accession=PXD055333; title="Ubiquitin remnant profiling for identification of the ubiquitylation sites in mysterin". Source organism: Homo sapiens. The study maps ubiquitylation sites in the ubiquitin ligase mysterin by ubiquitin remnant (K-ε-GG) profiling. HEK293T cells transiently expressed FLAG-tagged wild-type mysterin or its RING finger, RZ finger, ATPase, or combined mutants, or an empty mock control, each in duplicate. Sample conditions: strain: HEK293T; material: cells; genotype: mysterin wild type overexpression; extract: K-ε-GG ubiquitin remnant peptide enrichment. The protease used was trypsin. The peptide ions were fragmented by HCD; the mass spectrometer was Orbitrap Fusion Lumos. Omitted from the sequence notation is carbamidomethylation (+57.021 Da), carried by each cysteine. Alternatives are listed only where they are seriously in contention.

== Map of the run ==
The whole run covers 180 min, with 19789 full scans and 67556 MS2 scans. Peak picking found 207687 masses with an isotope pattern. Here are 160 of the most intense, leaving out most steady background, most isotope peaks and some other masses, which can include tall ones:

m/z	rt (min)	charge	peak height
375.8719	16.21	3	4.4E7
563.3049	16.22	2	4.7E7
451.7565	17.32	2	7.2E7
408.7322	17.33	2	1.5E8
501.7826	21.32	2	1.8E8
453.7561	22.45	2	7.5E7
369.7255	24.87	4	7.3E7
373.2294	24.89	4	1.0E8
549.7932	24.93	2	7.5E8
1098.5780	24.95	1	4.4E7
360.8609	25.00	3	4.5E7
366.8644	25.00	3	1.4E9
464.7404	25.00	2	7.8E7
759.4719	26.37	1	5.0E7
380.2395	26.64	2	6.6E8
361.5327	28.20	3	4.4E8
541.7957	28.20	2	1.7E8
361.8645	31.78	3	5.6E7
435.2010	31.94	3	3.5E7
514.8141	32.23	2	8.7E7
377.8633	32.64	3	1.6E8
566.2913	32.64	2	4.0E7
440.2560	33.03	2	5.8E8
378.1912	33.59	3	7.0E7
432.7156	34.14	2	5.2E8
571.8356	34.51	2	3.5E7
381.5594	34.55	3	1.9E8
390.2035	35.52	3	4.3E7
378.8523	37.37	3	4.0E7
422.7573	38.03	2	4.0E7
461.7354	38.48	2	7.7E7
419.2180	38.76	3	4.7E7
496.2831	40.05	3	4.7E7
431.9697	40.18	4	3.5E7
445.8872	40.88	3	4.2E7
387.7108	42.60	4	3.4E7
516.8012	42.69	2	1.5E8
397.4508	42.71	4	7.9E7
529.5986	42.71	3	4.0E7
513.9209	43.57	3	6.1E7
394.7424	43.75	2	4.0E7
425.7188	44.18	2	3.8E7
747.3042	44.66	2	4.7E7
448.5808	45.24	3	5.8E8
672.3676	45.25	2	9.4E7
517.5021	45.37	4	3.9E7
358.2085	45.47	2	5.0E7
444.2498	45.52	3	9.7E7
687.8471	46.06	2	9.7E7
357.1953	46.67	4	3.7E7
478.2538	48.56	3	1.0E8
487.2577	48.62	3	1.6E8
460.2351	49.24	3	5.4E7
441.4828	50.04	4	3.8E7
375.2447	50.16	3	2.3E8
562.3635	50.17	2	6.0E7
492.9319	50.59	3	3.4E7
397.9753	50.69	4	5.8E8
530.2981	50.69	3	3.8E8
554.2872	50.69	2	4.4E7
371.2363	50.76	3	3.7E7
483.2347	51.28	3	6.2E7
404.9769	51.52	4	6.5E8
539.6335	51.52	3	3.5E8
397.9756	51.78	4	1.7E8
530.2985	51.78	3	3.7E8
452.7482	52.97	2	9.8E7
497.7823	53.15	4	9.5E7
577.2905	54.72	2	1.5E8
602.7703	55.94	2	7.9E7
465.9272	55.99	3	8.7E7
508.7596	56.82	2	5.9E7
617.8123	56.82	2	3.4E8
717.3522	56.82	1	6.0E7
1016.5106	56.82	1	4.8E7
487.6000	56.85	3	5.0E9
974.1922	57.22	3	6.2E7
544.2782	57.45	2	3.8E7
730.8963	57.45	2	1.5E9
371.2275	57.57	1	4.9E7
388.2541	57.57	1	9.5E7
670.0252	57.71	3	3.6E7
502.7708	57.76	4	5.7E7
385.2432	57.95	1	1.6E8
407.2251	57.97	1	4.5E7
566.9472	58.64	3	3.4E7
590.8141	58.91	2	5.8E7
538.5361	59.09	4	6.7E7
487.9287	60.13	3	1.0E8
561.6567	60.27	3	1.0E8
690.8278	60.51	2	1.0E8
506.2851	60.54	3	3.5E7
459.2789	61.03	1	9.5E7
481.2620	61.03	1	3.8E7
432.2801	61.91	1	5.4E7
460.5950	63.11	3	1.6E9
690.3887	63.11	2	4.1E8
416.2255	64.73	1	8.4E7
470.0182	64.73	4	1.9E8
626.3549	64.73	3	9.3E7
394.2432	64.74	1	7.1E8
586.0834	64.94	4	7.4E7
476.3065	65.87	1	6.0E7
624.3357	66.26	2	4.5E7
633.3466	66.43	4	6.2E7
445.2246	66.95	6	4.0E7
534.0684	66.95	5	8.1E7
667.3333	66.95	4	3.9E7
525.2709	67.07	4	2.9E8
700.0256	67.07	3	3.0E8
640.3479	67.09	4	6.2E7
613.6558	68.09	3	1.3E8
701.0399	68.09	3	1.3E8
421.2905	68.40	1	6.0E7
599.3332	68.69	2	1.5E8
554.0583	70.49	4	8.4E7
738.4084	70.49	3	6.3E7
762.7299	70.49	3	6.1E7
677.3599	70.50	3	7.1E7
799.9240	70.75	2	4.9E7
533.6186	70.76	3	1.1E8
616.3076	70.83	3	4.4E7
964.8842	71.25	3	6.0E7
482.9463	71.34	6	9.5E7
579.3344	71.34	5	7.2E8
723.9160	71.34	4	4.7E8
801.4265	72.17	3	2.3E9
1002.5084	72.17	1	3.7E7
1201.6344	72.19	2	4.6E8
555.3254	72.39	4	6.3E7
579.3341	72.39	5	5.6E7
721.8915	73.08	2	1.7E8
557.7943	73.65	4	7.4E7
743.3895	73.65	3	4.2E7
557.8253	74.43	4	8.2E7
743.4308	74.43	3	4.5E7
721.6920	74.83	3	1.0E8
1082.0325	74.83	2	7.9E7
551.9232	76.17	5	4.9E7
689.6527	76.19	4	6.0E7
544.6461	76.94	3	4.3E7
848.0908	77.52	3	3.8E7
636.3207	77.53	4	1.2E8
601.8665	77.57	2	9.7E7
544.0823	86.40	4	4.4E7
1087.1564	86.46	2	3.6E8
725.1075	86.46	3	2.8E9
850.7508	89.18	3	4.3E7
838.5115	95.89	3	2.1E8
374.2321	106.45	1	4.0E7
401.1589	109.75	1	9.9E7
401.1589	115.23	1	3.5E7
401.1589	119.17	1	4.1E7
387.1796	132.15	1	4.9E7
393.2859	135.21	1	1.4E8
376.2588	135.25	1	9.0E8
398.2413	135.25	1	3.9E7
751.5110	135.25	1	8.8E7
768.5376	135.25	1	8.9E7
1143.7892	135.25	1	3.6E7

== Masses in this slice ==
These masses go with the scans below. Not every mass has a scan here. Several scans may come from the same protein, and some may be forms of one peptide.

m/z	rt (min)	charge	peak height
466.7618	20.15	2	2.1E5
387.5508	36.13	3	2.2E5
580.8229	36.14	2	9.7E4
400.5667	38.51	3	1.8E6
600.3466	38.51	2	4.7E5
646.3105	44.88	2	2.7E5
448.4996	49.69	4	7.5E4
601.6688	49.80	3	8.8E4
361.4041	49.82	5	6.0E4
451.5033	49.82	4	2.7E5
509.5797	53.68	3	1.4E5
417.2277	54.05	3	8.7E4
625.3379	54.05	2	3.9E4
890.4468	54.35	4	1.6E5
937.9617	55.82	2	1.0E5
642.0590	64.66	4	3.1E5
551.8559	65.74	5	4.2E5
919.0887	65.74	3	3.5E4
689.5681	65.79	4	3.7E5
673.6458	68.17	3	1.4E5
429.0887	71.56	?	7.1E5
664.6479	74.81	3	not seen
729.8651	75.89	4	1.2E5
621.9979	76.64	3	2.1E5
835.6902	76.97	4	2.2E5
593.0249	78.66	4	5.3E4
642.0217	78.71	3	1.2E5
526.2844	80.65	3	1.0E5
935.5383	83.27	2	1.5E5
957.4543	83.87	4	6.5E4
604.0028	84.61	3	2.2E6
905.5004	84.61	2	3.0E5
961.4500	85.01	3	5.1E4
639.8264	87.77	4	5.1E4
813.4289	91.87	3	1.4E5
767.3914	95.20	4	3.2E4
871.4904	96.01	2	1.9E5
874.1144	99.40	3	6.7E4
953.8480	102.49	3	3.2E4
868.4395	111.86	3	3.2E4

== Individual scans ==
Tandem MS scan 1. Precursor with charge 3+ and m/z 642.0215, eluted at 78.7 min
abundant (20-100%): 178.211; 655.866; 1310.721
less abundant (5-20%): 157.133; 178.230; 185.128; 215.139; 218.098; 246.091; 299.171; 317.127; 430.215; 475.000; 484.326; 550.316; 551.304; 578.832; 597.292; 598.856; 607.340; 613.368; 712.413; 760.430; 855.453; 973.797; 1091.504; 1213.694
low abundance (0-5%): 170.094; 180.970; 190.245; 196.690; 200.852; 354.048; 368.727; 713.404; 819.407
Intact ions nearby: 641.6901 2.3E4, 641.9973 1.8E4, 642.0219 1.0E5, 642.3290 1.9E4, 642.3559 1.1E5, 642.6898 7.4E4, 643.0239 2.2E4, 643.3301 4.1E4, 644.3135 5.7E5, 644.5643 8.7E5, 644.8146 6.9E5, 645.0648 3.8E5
Explained peaks: y4 at 484.326; y5 +E at 613.368; y6 +F at 760.430; y8^2 +PK(+114.04) at 550.316; y9^2 +G at 578.832; y10^2 +G at 607.340; y11 +P at 1310.721; y11^2 at 655.866; y12^2 +I at 712.413; b2 +AL at 185.128; b3 +N at 299.171; b4 +M at 430.215; a2 at 157.133; internal NM-CO at 218.098; internal NM at 246.091; internal NMA at 317.127
Proposed peptide: ALNMAIPGGPK(+114.04)FEPLVR - very high

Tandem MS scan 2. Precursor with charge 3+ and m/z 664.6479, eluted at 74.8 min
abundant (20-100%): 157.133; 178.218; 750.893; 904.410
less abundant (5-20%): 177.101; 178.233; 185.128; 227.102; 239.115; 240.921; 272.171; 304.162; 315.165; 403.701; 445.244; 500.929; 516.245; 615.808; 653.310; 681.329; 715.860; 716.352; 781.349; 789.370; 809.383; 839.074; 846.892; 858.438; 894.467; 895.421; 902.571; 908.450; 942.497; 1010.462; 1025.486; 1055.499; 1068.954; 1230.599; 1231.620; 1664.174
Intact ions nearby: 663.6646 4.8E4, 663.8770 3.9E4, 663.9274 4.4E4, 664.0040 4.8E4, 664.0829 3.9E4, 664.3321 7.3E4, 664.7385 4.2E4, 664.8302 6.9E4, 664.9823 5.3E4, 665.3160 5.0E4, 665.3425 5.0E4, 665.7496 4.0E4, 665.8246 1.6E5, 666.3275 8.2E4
Explained peaks: y4 at 516.245; y5 +H at 653.310; y6 +Q at 781.349; y8 +ML at 1025.486; y10^2 +YK(+114.04) at 715.860; y11^2 +F at 789.370; y12^2 +D at 846.892; y13^2 +D at 904.410; b2 +AL at 185.128; a2 at 157.133
Proposed peptide: ALDDFYK(+114.04)MLQHEPDR - very high

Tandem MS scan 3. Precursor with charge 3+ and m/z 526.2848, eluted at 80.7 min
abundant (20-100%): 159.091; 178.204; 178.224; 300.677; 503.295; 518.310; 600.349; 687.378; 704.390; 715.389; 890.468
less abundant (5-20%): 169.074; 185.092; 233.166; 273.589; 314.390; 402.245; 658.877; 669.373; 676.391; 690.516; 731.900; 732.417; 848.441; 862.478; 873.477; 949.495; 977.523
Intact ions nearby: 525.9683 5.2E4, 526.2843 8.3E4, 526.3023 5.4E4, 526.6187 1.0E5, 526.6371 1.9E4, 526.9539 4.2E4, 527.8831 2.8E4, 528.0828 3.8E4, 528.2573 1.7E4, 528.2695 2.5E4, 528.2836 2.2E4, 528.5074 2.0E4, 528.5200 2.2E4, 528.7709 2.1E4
Explained peaks: y3 +INR at 402.245; y4 +T at 503.295; y5 +P at 600.349; y5^2 at 300.677; y6 +S at 687.378; b4 at 518.310; b5 +W at 704.390; b6 +W at 890.468; y6-H2O at 669.373; a5 at 676.391; a6 at 862.478; internal SP at 185.092; imm. W at 159.091
Proposed peptide: RFTLWWSPTINR - very high

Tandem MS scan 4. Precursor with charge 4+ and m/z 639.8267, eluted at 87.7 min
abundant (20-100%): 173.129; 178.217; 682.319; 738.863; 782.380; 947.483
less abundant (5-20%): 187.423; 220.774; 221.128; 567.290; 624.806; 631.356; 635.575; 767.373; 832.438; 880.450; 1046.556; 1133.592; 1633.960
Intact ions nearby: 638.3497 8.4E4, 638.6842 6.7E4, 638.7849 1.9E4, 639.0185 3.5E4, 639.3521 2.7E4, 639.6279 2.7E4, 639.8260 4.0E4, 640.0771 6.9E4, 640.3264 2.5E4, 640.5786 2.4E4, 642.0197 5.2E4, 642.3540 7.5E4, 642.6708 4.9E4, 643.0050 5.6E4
Explained peaks: y7 at 832.438; y8 +D at 947.483; y9 +V at 1046.556; y10 +S at 1133.592; y10^2 at 567.290; y11^2 +D at 624.806; y12^2 +D at 682.319; y13^2 +L at 738.863; y14^2 +S at 782.380; b5 at 767.373; b6 +L at 880.450; a2 at 221.128; p-NH3^4 at 635.575
Proposed peptide: TFK(+114.04)EFLLSLDDSVDETEAVKR - very high

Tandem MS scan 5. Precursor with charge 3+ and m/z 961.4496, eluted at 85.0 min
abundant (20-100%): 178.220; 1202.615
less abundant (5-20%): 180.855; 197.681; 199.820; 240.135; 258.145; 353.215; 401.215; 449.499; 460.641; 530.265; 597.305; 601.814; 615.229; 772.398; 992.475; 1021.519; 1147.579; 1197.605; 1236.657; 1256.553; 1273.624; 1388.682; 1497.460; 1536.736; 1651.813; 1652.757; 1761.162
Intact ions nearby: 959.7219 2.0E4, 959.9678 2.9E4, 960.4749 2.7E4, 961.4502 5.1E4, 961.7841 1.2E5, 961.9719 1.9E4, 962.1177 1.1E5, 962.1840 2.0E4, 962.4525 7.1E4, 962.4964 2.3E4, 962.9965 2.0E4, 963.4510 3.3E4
Explained peaks: y3 +PER at 401.215; y4 +E at 530.265; y5 +K(+114.04) at 772.398; y7 +GY at 992.475; y9 +PL at 1202.615; y9^2 at 601.814; y11 +DA at 1388.682; y20^2 at 1256.553; b3 +AVS at 258.145; b3-H2O at 240.135; b4-H2O at 353.215
Proposed peptide: AVSIIECDMNVDFDAPLGYK(+114.04)EPER - high

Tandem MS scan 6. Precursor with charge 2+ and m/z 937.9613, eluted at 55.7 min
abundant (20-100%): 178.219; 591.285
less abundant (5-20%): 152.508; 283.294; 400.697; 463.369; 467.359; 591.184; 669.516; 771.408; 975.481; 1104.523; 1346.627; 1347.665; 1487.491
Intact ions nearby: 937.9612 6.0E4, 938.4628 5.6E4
Explained peaks: y5 at 591.285; y9 at 975.481; y10 +E at 1104.523; b6 at 771.408
Proposed peptide: TGQELK(+114.04)EAALEPSMEK - low

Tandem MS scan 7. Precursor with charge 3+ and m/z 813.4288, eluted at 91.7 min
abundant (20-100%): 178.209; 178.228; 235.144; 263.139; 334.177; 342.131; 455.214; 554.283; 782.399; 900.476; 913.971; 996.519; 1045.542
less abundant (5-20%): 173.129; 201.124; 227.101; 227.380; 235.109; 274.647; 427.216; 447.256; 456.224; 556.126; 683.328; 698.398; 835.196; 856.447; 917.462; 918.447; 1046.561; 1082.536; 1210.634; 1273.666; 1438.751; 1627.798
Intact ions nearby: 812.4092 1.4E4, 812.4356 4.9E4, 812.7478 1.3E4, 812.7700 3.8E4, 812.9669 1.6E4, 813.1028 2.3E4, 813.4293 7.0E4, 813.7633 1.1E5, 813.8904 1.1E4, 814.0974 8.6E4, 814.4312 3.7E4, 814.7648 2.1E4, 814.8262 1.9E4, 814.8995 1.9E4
Explained peaks: y16^2 at 996.519; b2 +VY at 263.139; b3 +A at 334.177; b4 +L at 447.256; b8 at 900.476; a2 at 235.144
Proposed peptide: VYALQPLDHEELELLQFQPR - low

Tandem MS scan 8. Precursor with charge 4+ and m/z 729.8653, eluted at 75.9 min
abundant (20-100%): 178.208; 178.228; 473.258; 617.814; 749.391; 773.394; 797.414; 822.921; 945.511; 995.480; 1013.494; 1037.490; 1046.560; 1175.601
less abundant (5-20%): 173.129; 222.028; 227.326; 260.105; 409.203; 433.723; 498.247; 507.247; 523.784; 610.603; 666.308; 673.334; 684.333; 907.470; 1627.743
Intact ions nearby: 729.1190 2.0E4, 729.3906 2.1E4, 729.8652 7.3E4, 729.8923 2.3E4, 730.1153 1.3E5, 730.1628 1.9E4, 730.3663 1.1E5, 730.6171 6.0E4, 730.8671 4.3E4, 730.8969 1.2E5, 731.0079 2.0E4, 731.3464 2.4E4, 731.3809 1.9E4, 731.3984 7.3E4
Explained peaks: y6 at 749.391; y8 +PV at 945.511; y8^2 at 473.258; y9 +T at 1046.560; y9^2 at 523.784; y10 +E at 1175.601; y13^2 +IEQ at 773.394; y14^2 +V at 822.921; b7 at 684.333; b8 +L at 797.414; b10 +SE at 1013.494; b10^2 at 507.247; b9-H2O^2 at 433.723; b10-H2O at 995.480; b10-H2O^2 at 498.247; internal MQ at 260.105
Proposed peptide: SSVSHSVLSEMQVIEQETPVSAK(+114.04)SSR - high

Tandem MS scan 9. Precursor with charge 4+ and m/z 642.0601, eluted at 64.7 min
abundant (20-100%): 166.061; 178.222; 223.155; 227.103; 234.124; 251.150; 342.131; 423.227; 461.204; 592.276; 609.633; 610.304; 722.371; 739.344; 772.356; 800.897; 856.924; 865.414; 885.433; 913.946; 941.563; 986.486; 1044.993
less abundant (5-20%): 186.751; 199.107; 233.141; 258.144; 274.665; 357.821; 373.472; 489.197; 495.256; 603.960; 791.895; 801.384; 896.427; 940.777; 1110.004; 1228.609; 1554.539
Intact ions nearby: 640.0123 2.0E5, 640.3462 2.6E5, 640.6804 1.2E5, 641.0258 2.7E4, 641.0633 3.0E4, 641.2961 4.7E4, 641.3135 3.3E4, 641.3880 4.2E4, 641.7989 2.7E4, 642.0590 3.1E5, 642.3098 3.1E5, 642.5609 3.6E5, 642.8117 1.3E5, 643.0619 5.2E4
Explained peaks: y3 +FEK at 423.227; y6 +GEI at 722.371; y7 +Y at 885.433; y8 +T at 986.486; y9 +K(+114.04) at 1228.609; y12^2 +EDK at 800.897; y13^2 +E at 865.414; y14^2 +P at 913.946; y14^3 at 609.633; y16^2 +DF at 1044.993; y18^3 +PE at 772.356; b2 +LH at 251.150; b5 +PED at 592.276; b6 +F at 739.344; y2-H2O at 258.144; y12-H2O^2 at 791.895; b2-H2O at 233.141; a2 at 223.155; internal PE-CO at 199.107; internal PE at 227.103; internal PED at 342.131; internal PEDF at 489.197
Proposed peptide: LHPEDFPEEDKK(+114.04)TYGEIFEK - moderate; or LHPEDFPEEDK(+114.04)KTYGEIFEK - very low
Localization is not certain.

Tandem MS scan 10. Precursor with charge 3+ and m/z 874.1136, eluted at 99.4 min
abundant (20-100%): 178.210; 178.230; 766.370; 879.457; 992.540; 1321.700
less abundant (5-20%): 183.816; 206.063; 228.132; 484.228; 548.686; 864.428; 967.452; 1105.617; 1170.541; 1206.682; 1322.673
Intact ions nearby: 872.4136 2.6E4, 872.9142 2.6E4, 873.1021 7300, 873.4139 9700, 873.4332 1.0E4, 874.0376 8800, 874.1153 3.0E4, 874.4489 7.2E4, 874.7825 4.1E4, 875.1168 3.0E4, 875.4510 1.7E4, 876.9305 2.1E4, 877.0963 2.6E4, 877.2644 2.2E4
Explained peaks: y6 at 766.370; y7 +I at 879.457; y8 +L at 992.540; y9 +L at 1105.617; y10 +T at 1206.682; y11 +D at 1321.700; b2 +QV at 228.132; b8-NH3 at 967.452; b8-NH3^2 at 484.228
Proposed peptide: QVEK(+114.04)ANEAMAIDTLLISDELFR - high

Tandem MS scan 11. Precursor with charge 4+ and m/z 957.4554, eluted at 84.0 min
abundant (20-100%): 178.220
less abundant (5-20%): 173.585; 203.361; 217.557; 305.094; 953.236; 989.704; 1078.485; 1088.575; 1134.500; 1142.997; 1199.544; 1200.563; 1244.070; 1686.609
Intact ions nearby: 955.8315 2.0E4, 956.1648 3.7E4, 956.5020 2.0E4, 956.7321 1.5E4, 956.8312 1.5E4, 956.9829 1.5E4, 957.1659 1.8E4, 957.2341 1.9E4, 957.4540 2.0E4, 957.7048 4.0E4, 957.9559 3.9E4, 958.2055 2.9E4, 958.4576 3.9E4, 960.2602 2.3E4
Explained peaks: y9 at 1088.575; y18^2 at 1078.485; y19^2 +E at 1142.997; y20^2 +I at 1199.544; y19-NH3^2 at 1134.500
Proposed peptide: VM(+15.99)ETK(+114.04)PDKAVSIIECDMNVDFDAPLGYKEPER - very low; or VM(+15.99)ETKPDK(+114.04)AVSIIECDMNVDFDAPLGYKEPER - very low
Localization is not certain.

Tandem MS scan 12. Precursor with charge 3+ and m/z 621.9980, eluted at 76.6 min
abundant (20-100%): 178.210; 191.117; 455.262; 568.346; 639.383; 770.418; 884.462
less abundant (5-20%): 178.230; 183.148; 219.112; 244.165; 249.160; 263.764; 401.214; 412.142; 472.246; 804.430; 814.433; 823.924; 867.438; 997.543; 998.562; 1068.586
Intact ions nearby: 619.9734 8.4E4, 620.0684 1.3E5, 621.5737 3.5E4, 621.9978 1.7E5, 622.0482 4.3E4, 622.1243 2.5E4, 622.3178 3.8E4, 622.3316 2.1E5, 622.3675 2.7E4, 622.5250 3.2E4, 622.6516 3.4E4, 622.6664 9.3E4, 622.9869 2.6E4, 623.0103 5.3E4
Explained peaks: y2 +PK at 244.165; y5 +PGG at 455.262; y6 +I at 568.346; y7 +A at 639.383; y8 +M at 770.418; y9 +N at 884.462; y10 +L at 997.543; y11 +A at 1068.586; b2 +AF at 219.112; b7 at 867.438; y15-H2O^2 at 814.433; a2 at 191.117; internal SK(+114.04)A at 401.214
Proposed peptide: AFFTSK(+114.04)ALNMAIPGGPK - very high

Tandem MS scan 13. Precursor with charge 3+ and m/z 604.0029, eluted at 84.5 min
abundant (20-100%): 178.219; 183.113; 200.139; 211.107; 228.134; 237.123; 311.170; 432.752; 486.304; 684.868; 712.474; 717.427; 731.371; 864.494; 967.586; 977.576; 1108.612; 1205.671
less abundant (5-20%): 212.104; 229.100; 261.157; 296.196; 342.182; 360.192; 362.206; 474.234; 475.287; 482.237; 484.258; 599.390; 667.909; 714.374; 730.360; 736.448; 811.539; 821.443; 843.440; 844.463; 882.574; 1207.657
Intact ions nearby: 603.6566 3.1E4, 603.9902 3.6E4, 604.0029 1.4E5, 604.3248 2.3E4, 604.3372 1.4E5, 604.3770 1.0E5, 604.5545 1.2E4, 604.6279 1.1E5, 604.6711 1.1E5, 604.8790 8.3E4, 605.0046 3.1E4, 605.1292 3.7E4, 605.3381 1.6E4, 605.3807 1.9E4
Explained peaks: y2 +NK at 261.157; y3 +T at 362.206; y4 +L at 475.287; y5 +K(+114.04) at 717.427; y6 +F at 864.494; y6^2 at 432.752; y7 +L at 977.576; y8 +M at 1108.612; y9 +P at 1205.671; y10^2 +Y at 684.868; b2 +LN at 228.134; b2-NH3 at 211.107; a2 at 200.139; internal PM at 229.100; internal PML at 342.182
Proposed peptide: LNITYPMLFK(+114.04)LTNK - very high

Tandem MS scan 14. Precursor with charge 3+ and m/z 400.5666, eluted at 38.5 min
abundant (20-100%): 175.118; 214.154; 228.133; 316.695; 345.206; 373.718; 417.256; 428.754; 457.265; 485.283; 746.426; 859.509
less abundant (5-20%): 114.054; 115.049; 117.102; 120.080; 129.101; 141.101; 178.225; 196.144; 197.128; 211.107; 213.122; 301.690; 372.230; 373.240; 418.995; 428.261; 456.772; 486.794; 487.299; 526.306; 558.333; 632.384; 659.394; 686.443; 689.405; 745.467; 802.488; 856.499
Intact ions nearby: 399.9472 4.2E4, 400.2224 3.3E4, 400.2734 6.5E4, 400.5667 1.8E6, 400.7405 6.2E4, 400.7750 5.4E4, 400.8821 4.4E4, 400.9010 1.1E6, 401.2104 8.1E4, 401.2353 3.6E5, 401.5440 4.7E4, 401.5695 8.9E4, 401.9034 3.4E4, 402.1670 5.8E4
Explained peaks: y1 +R at 175.118; y2 +K(+114.04) at 417.256; y4^2 +GK at 301.690; a2 at 214.154
Proposed peptide: LQNLEGKK(+114.04)R - high

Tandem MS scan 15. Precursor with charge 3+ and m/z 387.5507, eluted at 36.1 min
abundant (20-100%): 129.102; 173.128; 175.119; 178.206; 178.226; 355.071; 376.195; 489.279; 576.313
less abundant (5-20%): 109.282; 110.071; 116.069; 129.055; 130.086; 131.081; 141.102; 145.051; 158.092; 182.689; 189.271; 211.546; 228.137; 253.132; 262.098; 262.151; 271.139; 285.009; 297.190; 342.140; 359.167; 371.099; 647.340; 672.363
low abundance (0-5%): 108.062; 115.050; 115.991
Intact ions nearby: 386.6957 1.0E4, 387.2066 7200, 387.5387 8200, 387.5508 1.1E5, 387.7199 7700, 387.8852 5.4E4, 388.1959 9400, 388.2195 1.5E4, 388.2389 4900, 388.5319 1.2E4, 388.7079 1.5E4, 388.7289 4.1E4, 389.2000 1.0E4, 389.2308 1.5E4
Explained peaks: y1 +R at 175.119; y2 +S at 262.151; y3 +N at 376.195; y4 +L at 489.279; y5 +S at 576.313; y6 +A at 647.340; b6 at 672.363; y1-NH3 at 158.092; y3-NH3 at 359.167
Proposed peptide: LK(+114.04)SAASLNSR - very high

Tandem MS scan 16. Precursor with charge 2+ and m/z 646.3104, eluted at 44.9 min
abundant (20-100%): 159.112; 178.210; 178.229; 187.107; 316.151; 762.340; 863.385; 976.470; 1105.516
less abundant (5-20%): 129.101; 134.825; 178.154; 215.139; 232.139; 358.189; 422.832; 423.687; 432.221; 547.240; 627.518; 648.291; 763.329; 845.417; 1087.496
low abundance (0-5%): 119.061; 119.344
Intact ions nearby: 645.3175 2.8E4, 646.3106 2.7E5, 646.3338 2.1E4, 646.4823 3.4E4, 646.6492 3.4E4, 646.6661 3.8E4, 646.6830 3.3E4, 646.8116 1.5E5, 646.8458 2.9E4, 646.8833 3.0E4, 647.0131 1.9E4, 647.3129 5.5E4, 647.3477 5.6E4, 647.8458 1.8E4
Explained peaks: y7 at 976.470; y8 +E at 1105.516; b2 +SV at 187.107; b3 +E at 316.151; y8-H2O at 1087.496; a2 at 159.112
Proposed peptide: SVEVK(+114.04)EEDSR - low

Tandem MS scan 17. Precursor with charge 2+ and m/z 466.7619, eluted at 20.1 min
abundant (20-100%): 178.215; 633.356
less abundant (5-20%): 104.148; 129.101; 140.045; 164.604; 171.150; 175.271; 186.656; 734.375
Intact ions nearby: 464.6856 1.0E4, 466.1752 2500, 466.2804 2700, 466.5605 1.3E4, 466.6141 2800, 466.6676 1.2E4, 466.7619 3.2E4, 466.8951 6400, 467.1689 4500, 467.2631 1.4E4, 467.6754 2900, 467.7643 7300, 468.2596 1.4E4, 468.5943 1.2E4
Explained peaks: y5 at 633.356; y1-H2O at 129.101
Proposed peptide: KGNKTQEK - low

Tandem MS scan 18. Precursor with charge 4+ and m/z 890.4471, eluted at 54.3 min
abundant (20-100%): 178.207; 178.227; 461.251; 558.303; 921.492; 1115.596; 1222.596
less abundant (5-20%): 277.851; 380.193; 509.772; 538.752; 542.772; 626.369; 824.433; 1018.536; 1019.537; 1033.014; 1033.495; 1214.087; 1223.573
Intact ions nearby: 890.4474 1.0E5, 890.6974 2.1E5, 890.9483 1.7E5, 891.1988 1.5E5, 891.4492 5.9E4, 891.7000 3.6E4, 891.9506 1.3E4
Explained peaks: y7 at 824.433; y8 +P at 921.492; y8^2 at 461.251; y9 +P at 1018.536; y9^2 at 509.772; y10 +P at 1115.596; y10^2 at 558.303; b6 at 626.369; b21^2 at 1033.014; b25^2 at 1222.596; b25-NH3^2 at 1214.087; internal QPPG at 380.193; y9+i at 1019.537
Proposed peptide: GAAK(+114.04)AIASASASASGPCVHQQPPGQPPPPQLSSHR - low

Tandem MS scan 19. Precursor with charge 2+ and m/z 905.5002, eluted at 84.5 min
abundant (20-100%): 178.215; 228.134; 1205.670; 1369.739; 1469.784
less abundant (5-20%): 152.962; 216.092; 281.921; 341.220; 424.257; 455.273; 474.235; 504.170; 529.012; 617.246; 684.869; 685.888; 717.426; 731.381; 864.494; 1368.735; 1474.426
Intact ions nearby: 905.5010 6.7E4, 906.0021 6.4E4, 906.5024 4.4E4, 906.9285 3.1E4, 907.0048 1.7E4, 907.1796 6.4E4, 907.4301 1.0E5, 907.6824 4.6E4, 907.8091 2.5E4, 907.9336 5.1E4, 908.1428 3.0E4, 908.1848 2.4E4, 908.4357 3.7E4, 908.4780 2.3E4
The same neutral mass as scan 13, in a different charge state and at about the same time. Shared peaks include that scan's b2, y5, y6, y9 and y10^2.
Explained peaks: y5 at 717.426; y6 +F at 864.494; y9 +PML at 1205.670; y10 +Y at 1368.735; y10^2 at 684.869; y11 +T at 1469.784; b2 +LN at 228.134; b3 +I at 341.220; b4-H2O at 424.257; y10+i at 1369.739
Proposed peptide: LNITYPMLFK(+114.04)LTNK - high

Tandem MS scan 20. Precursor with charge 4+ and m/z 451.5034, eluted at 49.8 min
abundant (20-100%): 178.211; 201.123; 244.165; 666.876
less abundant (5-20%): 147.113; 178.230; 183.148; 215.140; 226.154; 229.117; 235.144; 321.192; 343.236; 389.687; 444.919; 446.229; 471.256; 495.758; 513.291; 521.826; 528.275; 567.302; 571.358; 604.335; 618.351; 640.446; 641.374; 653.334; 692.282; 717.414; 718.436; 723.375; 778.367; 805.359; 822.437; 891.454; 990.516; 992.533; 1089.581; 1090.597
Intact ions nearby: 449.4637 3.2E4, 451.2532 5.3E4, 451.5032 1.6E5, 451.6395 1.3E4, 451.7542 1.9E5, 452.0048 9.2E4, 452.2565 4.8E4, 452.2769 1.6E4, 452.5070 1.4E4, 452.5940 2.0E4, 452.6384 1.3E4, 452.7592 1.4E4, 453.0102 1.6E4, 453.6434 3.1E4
Explained peaks: y1 +K at 147.113; y2 +P at 244.165; y3 +V at 343.236; y6 +YLV at 718.436; y11^2 at 618.351; y12^2 +P at 666.876; y12^3 at 444.919; b2 +DI at 229.117; b3 +K(+114.04) at 471.256; y2-H2O at 226.154; a2 at 201.123
Proposed peptide: DIK(+114.04)PAATHHYLVVPK - very high

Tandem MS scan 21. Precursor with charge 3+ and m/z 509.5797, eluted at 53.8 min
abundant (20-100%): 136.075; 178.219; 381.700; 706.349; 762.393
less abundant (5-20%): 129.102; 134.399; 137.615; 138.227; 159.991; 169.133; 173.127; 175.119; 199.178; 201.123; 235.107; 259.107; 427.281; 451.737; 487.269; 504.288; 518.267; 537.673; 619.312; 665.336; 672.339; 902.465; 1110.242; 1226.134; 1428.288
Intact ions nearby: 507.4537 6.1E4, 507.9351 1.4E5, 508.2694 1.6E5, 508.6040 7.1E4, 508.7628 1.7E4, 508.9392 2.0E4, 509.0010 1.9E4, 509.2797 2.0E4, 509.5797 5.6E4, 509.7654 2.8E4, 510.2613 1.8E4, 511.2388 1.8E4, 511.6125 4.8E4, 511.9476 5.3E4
Explained peaks: y1 +R at 175.119; y3 +SK(+114.04) at 504.288; y4 +D at 619.312; y5 +S at 706.349; y7 +PV at 902.465; y7^2 at 451.737; y3-NH3 at 487.269; b2-H2O at 259.107
Proposed peptide: EFGSGFPVSDSK(+114.04)R - high

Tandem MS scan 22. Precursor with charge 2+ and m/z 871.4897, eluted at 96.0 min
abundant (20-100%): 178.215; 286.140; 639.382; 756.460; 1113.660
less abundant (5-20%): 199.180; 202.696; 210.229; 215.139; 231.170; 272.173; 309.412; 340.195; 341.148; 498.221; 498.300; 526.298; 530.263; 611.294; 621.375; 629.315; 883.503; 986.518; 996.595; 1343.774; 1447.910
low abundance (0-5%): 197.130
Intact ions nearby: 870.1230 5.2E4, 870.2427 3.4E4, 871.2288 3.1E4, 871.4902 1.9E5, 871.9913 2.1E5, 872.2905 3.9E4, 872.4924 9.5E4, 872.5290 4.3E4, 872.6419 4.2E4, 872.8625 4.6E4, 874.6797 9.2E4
Explained peaks: y2 +LV at 231.170; y6 at 756.460; y9 +PFL at 1113.660; b3 +GDL at 286.140; b6 +ITE at 629.315; b9 +PFL at 986.518; internal PK(+114.04)SV at 526.298; internal PK(+114.04)SVL at 639.382
Proposed peptide: GDLITEPFLPK(+114.04)SVLV - high

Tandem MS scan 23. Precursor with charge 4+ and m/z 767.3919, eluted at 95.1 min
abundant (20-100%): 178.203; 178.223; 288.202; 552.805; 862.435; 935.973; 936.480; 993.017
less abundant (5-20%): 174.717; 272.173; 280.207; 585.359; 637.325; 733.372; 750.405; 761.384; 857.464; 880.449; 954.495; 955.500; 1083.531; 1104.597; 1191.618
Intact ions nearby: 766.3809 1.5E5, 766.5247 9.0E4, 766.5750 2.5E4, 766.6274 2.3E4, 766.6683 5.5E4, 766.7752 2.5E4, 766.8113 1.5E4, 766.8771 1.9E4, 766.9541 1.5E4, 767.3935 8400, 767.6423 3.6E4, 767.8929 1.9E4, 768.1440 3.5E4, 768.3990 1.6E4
Explained peaks: y2 +LR at 288.202; y5 +FSD at 637.325; y6 +L at 750.405; y9 +PEK at 1104.597; y9^2 at 552.805; y13^2 at 862.435; y14^2 +F at 935.973; b10 at 954.495; b11 +E at 1083.531; b10-H2O at 936.480
Proposed peptide: AGSLKDPDVAELFFK(+114.04)DDPEKLFSDLR - high

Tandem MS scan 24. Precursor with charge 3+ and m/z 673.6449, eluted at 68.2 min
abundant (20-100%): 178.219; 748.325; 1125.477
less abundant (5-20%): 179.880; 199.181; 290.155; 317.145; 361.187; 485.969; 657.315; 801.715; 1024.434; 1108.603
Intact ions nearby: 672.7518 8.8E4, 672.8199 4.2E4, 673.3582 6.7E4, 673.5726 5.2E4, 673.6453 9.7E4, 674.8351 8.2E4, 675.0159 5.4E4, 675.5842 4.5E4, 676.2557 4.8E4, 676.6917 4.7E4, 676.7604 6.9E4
Explained peaks: y3 +ADR at 361.187; y7 at 748.325; y9 +FE at 1024.434; y10 +T at 1125.477
Proposed peptide: GSK(+114.04)GFGFVTFENSADADR - low

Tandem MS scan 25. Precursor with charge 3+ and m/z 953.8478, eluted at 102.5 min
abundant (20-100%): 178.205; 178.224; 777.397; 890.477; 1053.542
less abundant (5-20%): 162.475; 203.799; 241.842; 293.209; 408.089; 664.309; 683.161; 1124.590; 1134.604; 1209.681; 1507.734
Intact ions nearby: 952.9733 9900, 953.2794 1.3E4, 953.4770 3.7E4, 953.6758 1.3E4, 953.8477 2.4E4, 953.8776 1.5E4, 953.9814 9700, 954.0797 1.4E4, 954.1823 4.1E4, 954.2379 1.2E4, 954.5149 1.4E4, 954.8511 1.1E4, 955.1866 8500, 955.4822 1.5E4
Explained peaks: y5 at 664.309; y6 +L at 777.397; y7 +I at 890.477; y8 +Y at 1053.542; y9 +A at 1124.590; b10 at 1209.681
Proposed peptide: TLLLK(+114.04)SPDVQPISASAAYILSEICR - high

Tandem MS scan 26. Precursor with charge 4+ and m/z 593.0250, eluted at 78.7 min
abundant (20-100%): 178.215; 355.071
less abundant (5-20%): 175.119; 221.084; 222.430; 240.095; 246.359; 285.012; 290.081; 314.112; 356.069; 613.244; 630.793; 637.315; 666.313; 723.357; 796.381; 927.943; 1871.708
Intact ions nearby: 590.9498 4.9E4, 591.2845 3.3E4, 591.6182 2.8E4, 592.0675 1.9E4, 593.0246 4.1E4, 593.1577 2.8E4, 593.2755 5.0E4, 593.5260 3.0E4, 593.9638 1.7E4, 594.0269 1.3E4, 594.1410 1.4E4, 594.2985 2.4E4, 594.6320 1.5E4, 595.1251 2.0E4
Explained peaks: y1 +R at 175.119; y4 +EWF at 637.315; y8^2 at 630.793; y9^2 +A at 666.313; y11^2 +FL at 796.381; b2-NH3 at 240.095; b5-H2O at 613.244
Proposed peptide: QQMQDFFLAHK(+114.04)DEEWFR - high

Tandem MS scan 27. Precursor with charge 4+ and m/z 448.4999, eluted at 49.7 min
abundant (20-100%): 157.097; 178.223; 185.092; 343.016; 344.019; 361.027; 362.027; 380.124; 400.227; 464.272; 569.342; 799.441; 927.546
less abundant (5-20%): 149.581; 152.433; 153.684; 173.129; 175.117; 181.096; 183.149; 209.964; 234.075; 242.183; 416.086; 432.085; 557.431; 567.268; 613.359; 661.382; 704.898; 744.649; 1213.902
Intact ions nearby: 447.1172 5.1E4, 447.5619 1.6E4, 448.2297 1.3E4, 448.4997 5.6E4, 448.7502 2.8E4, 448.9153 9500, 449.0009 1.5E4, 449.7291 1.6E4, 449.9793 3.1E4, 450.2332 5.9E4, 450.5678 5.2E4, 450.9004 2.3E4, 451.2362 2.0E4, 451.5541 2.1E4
Explained peaks: y1 +R at 175.117; y6 at 799.441; y6^2 at 400.227; y7 +K at 927.546; y7^2 at 464.272; y9^2 +PI at 569.342; y11^2 +PS at 661.382; y12^2 +S at 704.898; b2 +GV at 157.097; b6 at 567.268
Proposed peptide: GVEPSPSPIKPGDIK(+114.04)R - very high

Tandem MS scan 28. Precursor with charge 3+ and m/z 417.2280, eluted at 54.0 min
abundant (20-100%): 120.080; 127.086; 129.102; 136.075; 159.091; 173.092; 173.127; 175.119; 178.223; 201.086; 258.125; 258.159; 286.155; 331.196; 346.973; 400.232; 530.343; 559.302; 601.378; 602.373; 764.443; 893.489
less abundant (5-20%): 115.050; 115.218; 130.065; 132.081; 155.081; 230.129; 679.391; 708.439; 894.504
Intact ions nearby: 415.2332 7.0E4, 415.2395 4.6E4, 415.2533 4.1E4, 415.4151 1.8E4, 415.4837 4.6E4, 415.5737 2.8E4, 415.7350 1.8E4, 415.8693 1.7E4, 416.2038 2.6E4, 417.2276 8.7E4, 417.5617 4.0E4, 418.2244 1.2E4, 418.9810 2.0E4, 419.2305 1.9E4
Explained peaks: y1 +R at 175.119; y3 +LK(+114.04) at 530.343; y4 +A at 601.378; y5 +Y at 764.443; y6 +E at 893.489; b2 +VW at 286.155; y2-NH3 at 400.232; a2 at 258.159; internal AE-CO at 173.092; internal AE at 201.086; internal WA-CO at 230.129; internal WA at 258.125; imm. Y at 136.075; imm. W at 159.091
Proposed peptide: VWAEYALK(+114.04)R - very high

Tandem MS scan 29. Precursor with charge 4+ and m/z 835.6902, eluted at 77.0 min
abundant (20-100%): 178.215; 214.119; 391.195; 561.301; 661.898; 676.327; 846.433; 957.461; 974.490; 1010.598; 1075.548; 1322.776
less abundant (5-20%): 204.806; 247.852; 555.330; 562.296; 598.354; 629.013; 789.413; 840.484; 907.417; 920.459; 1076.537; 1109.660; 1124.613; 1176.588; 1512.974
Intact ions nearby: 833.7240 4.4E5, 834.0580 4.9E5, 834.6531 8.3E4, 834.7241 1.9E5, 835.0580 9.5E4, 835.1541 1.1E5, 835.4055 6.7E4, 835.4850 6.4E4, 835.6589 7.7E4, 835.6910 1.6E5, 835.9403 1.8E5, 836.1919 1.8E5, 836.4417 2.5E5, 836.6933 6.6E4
Explained peaks: none made
Proposed peptide: not identified

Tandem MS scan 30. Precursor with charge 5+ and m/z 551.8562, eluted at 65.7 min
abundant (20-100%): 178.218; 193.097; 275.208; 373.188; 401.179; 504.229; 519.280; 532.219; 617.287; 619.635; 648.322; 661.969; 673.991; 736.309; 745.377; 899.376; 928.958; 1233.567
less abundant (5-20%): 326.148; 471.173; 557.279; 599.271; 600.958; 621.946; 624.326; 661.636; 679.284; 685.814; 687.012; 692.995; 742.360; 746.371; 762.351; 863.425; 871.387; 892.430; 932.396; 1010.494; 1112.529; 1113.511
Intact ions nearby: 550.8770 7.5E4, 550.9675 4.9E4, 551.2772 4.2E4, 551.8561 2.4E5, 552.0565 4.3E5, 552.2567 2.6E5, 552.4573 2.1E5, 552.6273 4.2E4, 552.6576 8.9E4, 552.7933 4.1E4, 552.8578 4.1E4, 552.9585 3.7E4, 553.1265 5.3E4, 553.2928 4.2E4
Explained peaks: y2 +KK at 275.208; y4 +ED at 519.280; y5 +E at 648.322; y6 +P at 745.377; y6^2 at 373.188; y7 +F at 892.430; y10 +PED at 1233.567; y10^2 at 617.287; y11^2 +H at 685.814; y12^2 +L at 742.360; y13^2 +K(+114.04) at 863.425; y14^2 +M at 928.958; y14^3 at 619.635; y15^2 +Y at 1010.494; y15^3 at 673.991; y16^3 +G at 692.995; y17^2 +F at 1112.529; b3 +DRE at 401.179; b4 +M at 532.219; b5 +F at 679.284; b6 +G at 736.309; b7 +Y at 899.376; b14^3 at 621.946; internal PEED at 471.173; internal PEEDK at 599.271
Proposed peptide: DREMFGYMK(+114.04)LHPEDFPEEDKK - very high

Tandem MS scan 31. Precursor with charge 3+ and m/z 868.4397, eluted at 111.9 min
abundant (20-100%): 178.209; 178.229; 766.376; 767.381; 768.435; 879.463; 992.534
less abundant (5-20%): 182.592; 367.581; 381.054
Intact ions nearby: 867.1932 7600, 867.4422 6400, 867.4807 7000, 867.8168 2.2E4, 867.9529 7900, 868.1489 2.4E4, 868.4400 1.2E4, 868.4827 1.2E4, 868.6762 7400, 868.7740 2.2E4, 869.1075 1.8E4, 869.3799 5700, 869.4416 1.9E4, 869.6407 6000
Against scan 10, the neutral mass is about 17.02 Da lighter. Recurring here: that scan's y6, y7 and y8.
Explained peaks: y6 at 766.376; y7 +I at 879.463; y8 +L at 992.534; b6 at 767.381
Proposed peptide: (-17.03)-QVEK(+114.04)ANEAMAIDTLLISDELFR - low

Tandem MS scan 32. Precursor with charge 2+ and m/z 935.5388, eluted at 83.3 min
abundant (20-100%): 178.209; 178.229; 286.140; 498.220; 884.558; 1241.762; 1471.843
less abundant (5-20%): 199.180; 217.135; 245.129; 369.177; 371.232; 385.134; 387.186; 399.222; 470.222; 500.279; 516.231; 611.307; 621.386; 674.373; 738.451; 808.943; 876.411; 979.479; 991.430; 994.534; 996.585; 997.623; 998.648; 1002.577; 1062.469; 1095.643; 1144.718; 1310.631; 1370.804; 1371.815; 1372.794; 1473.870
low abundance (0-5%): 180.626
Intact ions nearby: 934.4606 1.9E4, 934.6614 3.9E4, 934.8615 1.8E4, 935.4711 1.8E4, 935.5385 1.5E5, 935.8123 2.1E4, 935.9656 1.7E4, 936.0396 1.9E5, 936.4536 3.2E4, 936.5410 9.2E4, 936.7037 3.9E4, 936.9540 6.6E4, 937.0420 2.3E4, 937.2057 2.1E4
Against scan 22, this peptide measures about 128.10 Da heavier. Recurring here: scan 22's b3. Shifted by that mass: that scan's y6 to 884.558 (y7 here), y9 to 1241.762 (y10 here).
Explained peaks: y7 at 884.558; y8 +L at 997.623; y9 +F at 1144.718; y10 +P at 1241.762; y10^2 at 621.386; y11 +E at 1370.804; y12 +T at 1471.843; b3 +GDL at 286.140; b4 +I at 399.222; b5 +T at 500.279; b6-H2O at 611.307; a4 at 371.232; internal PF-CO at 217.135; internal PF at 245.129; internal PK(+114.04)SVLV at 738.451; y11+i at 1371.815
Proposed peptide: GDLITEPFLPK(+114.04)SVLVK - moderate; or GDLITEPFLPKSVLVK(+114.04) - very low
Localization is not certain.

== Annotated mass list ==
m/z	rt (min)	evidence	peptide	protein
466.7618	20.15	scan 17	KGNKTQEK (uncertain)	PCDHA10 (or a close relative), if the peptide is right
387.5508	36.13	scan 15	LK(+114.04)SAASLNSR	PRSS1 of Bos taurus, a contaminant
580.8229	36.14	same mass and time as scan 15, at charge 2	LK(+114.04)SAASLNSR	PRSS1 of Bos taurus, a contaminant
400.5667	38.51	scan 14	LQNLEGKK(+114.04)R	ARFGAP2
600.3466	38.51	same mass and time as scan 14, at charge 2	LQNLEGKK(+114.04)R	ARFGAP2
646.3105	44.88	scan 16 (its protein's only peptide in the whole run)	SVEVK(+114.04)EEDSR (uncertain)	CHD9, if the peptide is right (rests on one peptide)
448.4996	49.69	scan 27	GVEPSPSPIKPGDIK(+114.04)R	UFD1
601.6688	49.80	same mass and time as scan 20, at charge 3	DIK(+114.04)PAATHHYLVVPK	HINT3
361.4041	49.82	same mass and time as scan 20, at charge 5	DIK(+114.04)PAATHHYLVVPK	HINT3
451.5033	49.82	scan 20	DIK(+114.04)PAATHHYLVVPK	HINT3
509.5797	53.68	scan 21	EFGSGFPVSDSK(+114.04)R	KDM5C
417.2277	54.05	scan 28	VWAEYALK(+114.04)R	PRPF8
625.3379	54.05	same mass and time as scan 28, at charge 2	VWAEYALK(+114.04)R	PRPF8
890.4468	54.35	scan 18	GAAK(+114.04)AIASASASASGPCVHQQPPGQPPPPQLSSHR (uncertain)	SLC35A2 (or a close relative), if the peptide is right
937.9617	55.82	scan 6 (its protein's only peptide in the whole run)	TGQELK(+114.04)EAALEPSMEK (uncertain)	GHITM, if the peptide is right (rests on one peptide)
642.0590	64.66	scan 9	LHPEDFPEEDKK(+114.04)TYGEIFEK (site uncertain)	NDUFC2
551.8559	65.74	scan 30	DREMFGYMK(+114.04)LHPEDFPEEDKK	NDUFC2
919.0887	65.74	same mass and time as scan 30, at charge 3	DREMFGYMK(+114.04)LHPEDFPEEDKK	NDUFC2
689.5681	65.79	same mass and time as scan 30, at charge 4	DREMFGYMK(+114.04)LHPEDFPEEDKK	NDUFC2
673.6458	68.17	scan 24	GSK(+114.04)GFGFVTFENSADADR (uncertain)	RBFOX1 (or a close relative), if the peptide is right
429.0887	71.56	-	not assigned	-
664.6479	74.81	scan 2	ALDDFYK(+114.04)MLQHEPDR	PELO
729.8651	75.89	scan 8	SSVSHSVLSEMQVIEQETPVSAK(+114.04)SSR	ARFGAP2
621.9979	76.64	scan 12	AFFTSK(+114.04)ALNMAIPGGPK	PRPF8
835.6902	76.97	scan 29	not assigned	-
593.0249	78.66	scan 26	QQMQDFFLAHK(+114.04)DEEWFR	SRRT
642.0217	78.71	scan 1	ALNMAIPGGPK(+114.04)FEPLVR	PRPF8
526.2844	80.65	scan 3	RFTLWWSPTINR	PRPF8
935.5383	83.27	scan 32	GDLITEPFLPK(+114.04)SVLVK (site uncertain)	SLC35A2 (or a close relative)
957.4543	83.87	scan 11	VM(+15.99)ETK(+114.04)PDKAVSIIECDMNVDFDAPLGYKEPER (only a guess)	UFD1, if the peptide is right
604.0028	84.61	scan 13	LNITYPMLFK(+114.04)LTNK	UFD1
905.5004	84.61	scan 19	LNITYPMLFK(+114.04)LTNK	UFD1
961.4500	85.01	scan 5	AVSIIECDMNVDFDAPLGYK(+114.04)EPER	UFD1
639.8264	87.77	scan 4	TFK(+114.04)EFLLSLDDSVDETEAVKR	SRRT
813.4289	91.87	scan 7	VYALQPLDHEELELLQFQPR (uncertain)	PCDHA10, if the peptide is right
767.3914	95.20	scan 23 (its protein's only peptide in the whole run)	AGSLKDPDVAELFFK(+114.04)DDPEKLFSDLR	TAOK2 (rests on one peptide)
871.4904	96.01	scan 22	GDLITEPFLPK(+114.04)SVLV	SLC35A2 (or a close relative)
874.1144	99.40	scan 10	QVEK(+114.04)ANEAMAIDTLLISDELFR	PELO
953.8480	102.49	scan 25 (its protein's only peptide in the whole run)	TLLLK(+114.04)SPDVQPISASAAYILSEICR	RASA2 (rests on one peptide)
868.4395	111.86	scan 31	(-17.03)-QVEK(+114.04)ANEAMAIDTLLISDELFR (uncertain)	PELO, if the peptide is right

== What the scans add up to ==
- Scans 1, 3, 12 and 28: 4 peptides of Pre-mRNA-processing-splicing factor 8 (PRPF8, Q6P2Q9). These scans cover residues 262-284, 1385-1393 and 1533-1544 of its 2335 residues.
- Scans 2 and 10: 2 peptides of Protein pelota homolog (PELO, Q9BRX2). These scans cover residues 277-291 and 298-319 of its 385 residues. Scan 31 may belong here too.
- Scans 4 and 26: 2 peptides of Serrate RNA effector molecule homolog (SRRT, Q9BXP5). These scans cover residues 151-171 and 182-198 of its 876 residues.
- Scans 5, 13, 19 and 27: 3 peptides of Ubiquitin recognition factor in ER-associated degradation protein 1 (UFD1, Q92890). These scans cover residues 59-72, 179-202 and 241-256 of its 307 residues. Scan 11 may belong here too.
- Scans 8 and 14: 2 peptides of ADP-ribosylation factor GTPase-activating protein 2 (ARFGAP2, Q8N6H7). These scans cover residues 292-300 and 314-339 of its 521 residues.
- Scans 9 and 30: 2 peptides of NADH dehydrogenase [ubiquinone] 1 subunit C2 (NDUFC2, O95298). These scans cover residues 86-114 of its 119 residues.
- Scans 22 and 32: 2 peptides of Isoform 4 of UDP-galactose translocator (SLC35A2, P78381-4). These scans cover residues 406-421 of its 421 residues. Each could also come from a close relative. Scan 18 may belong here too.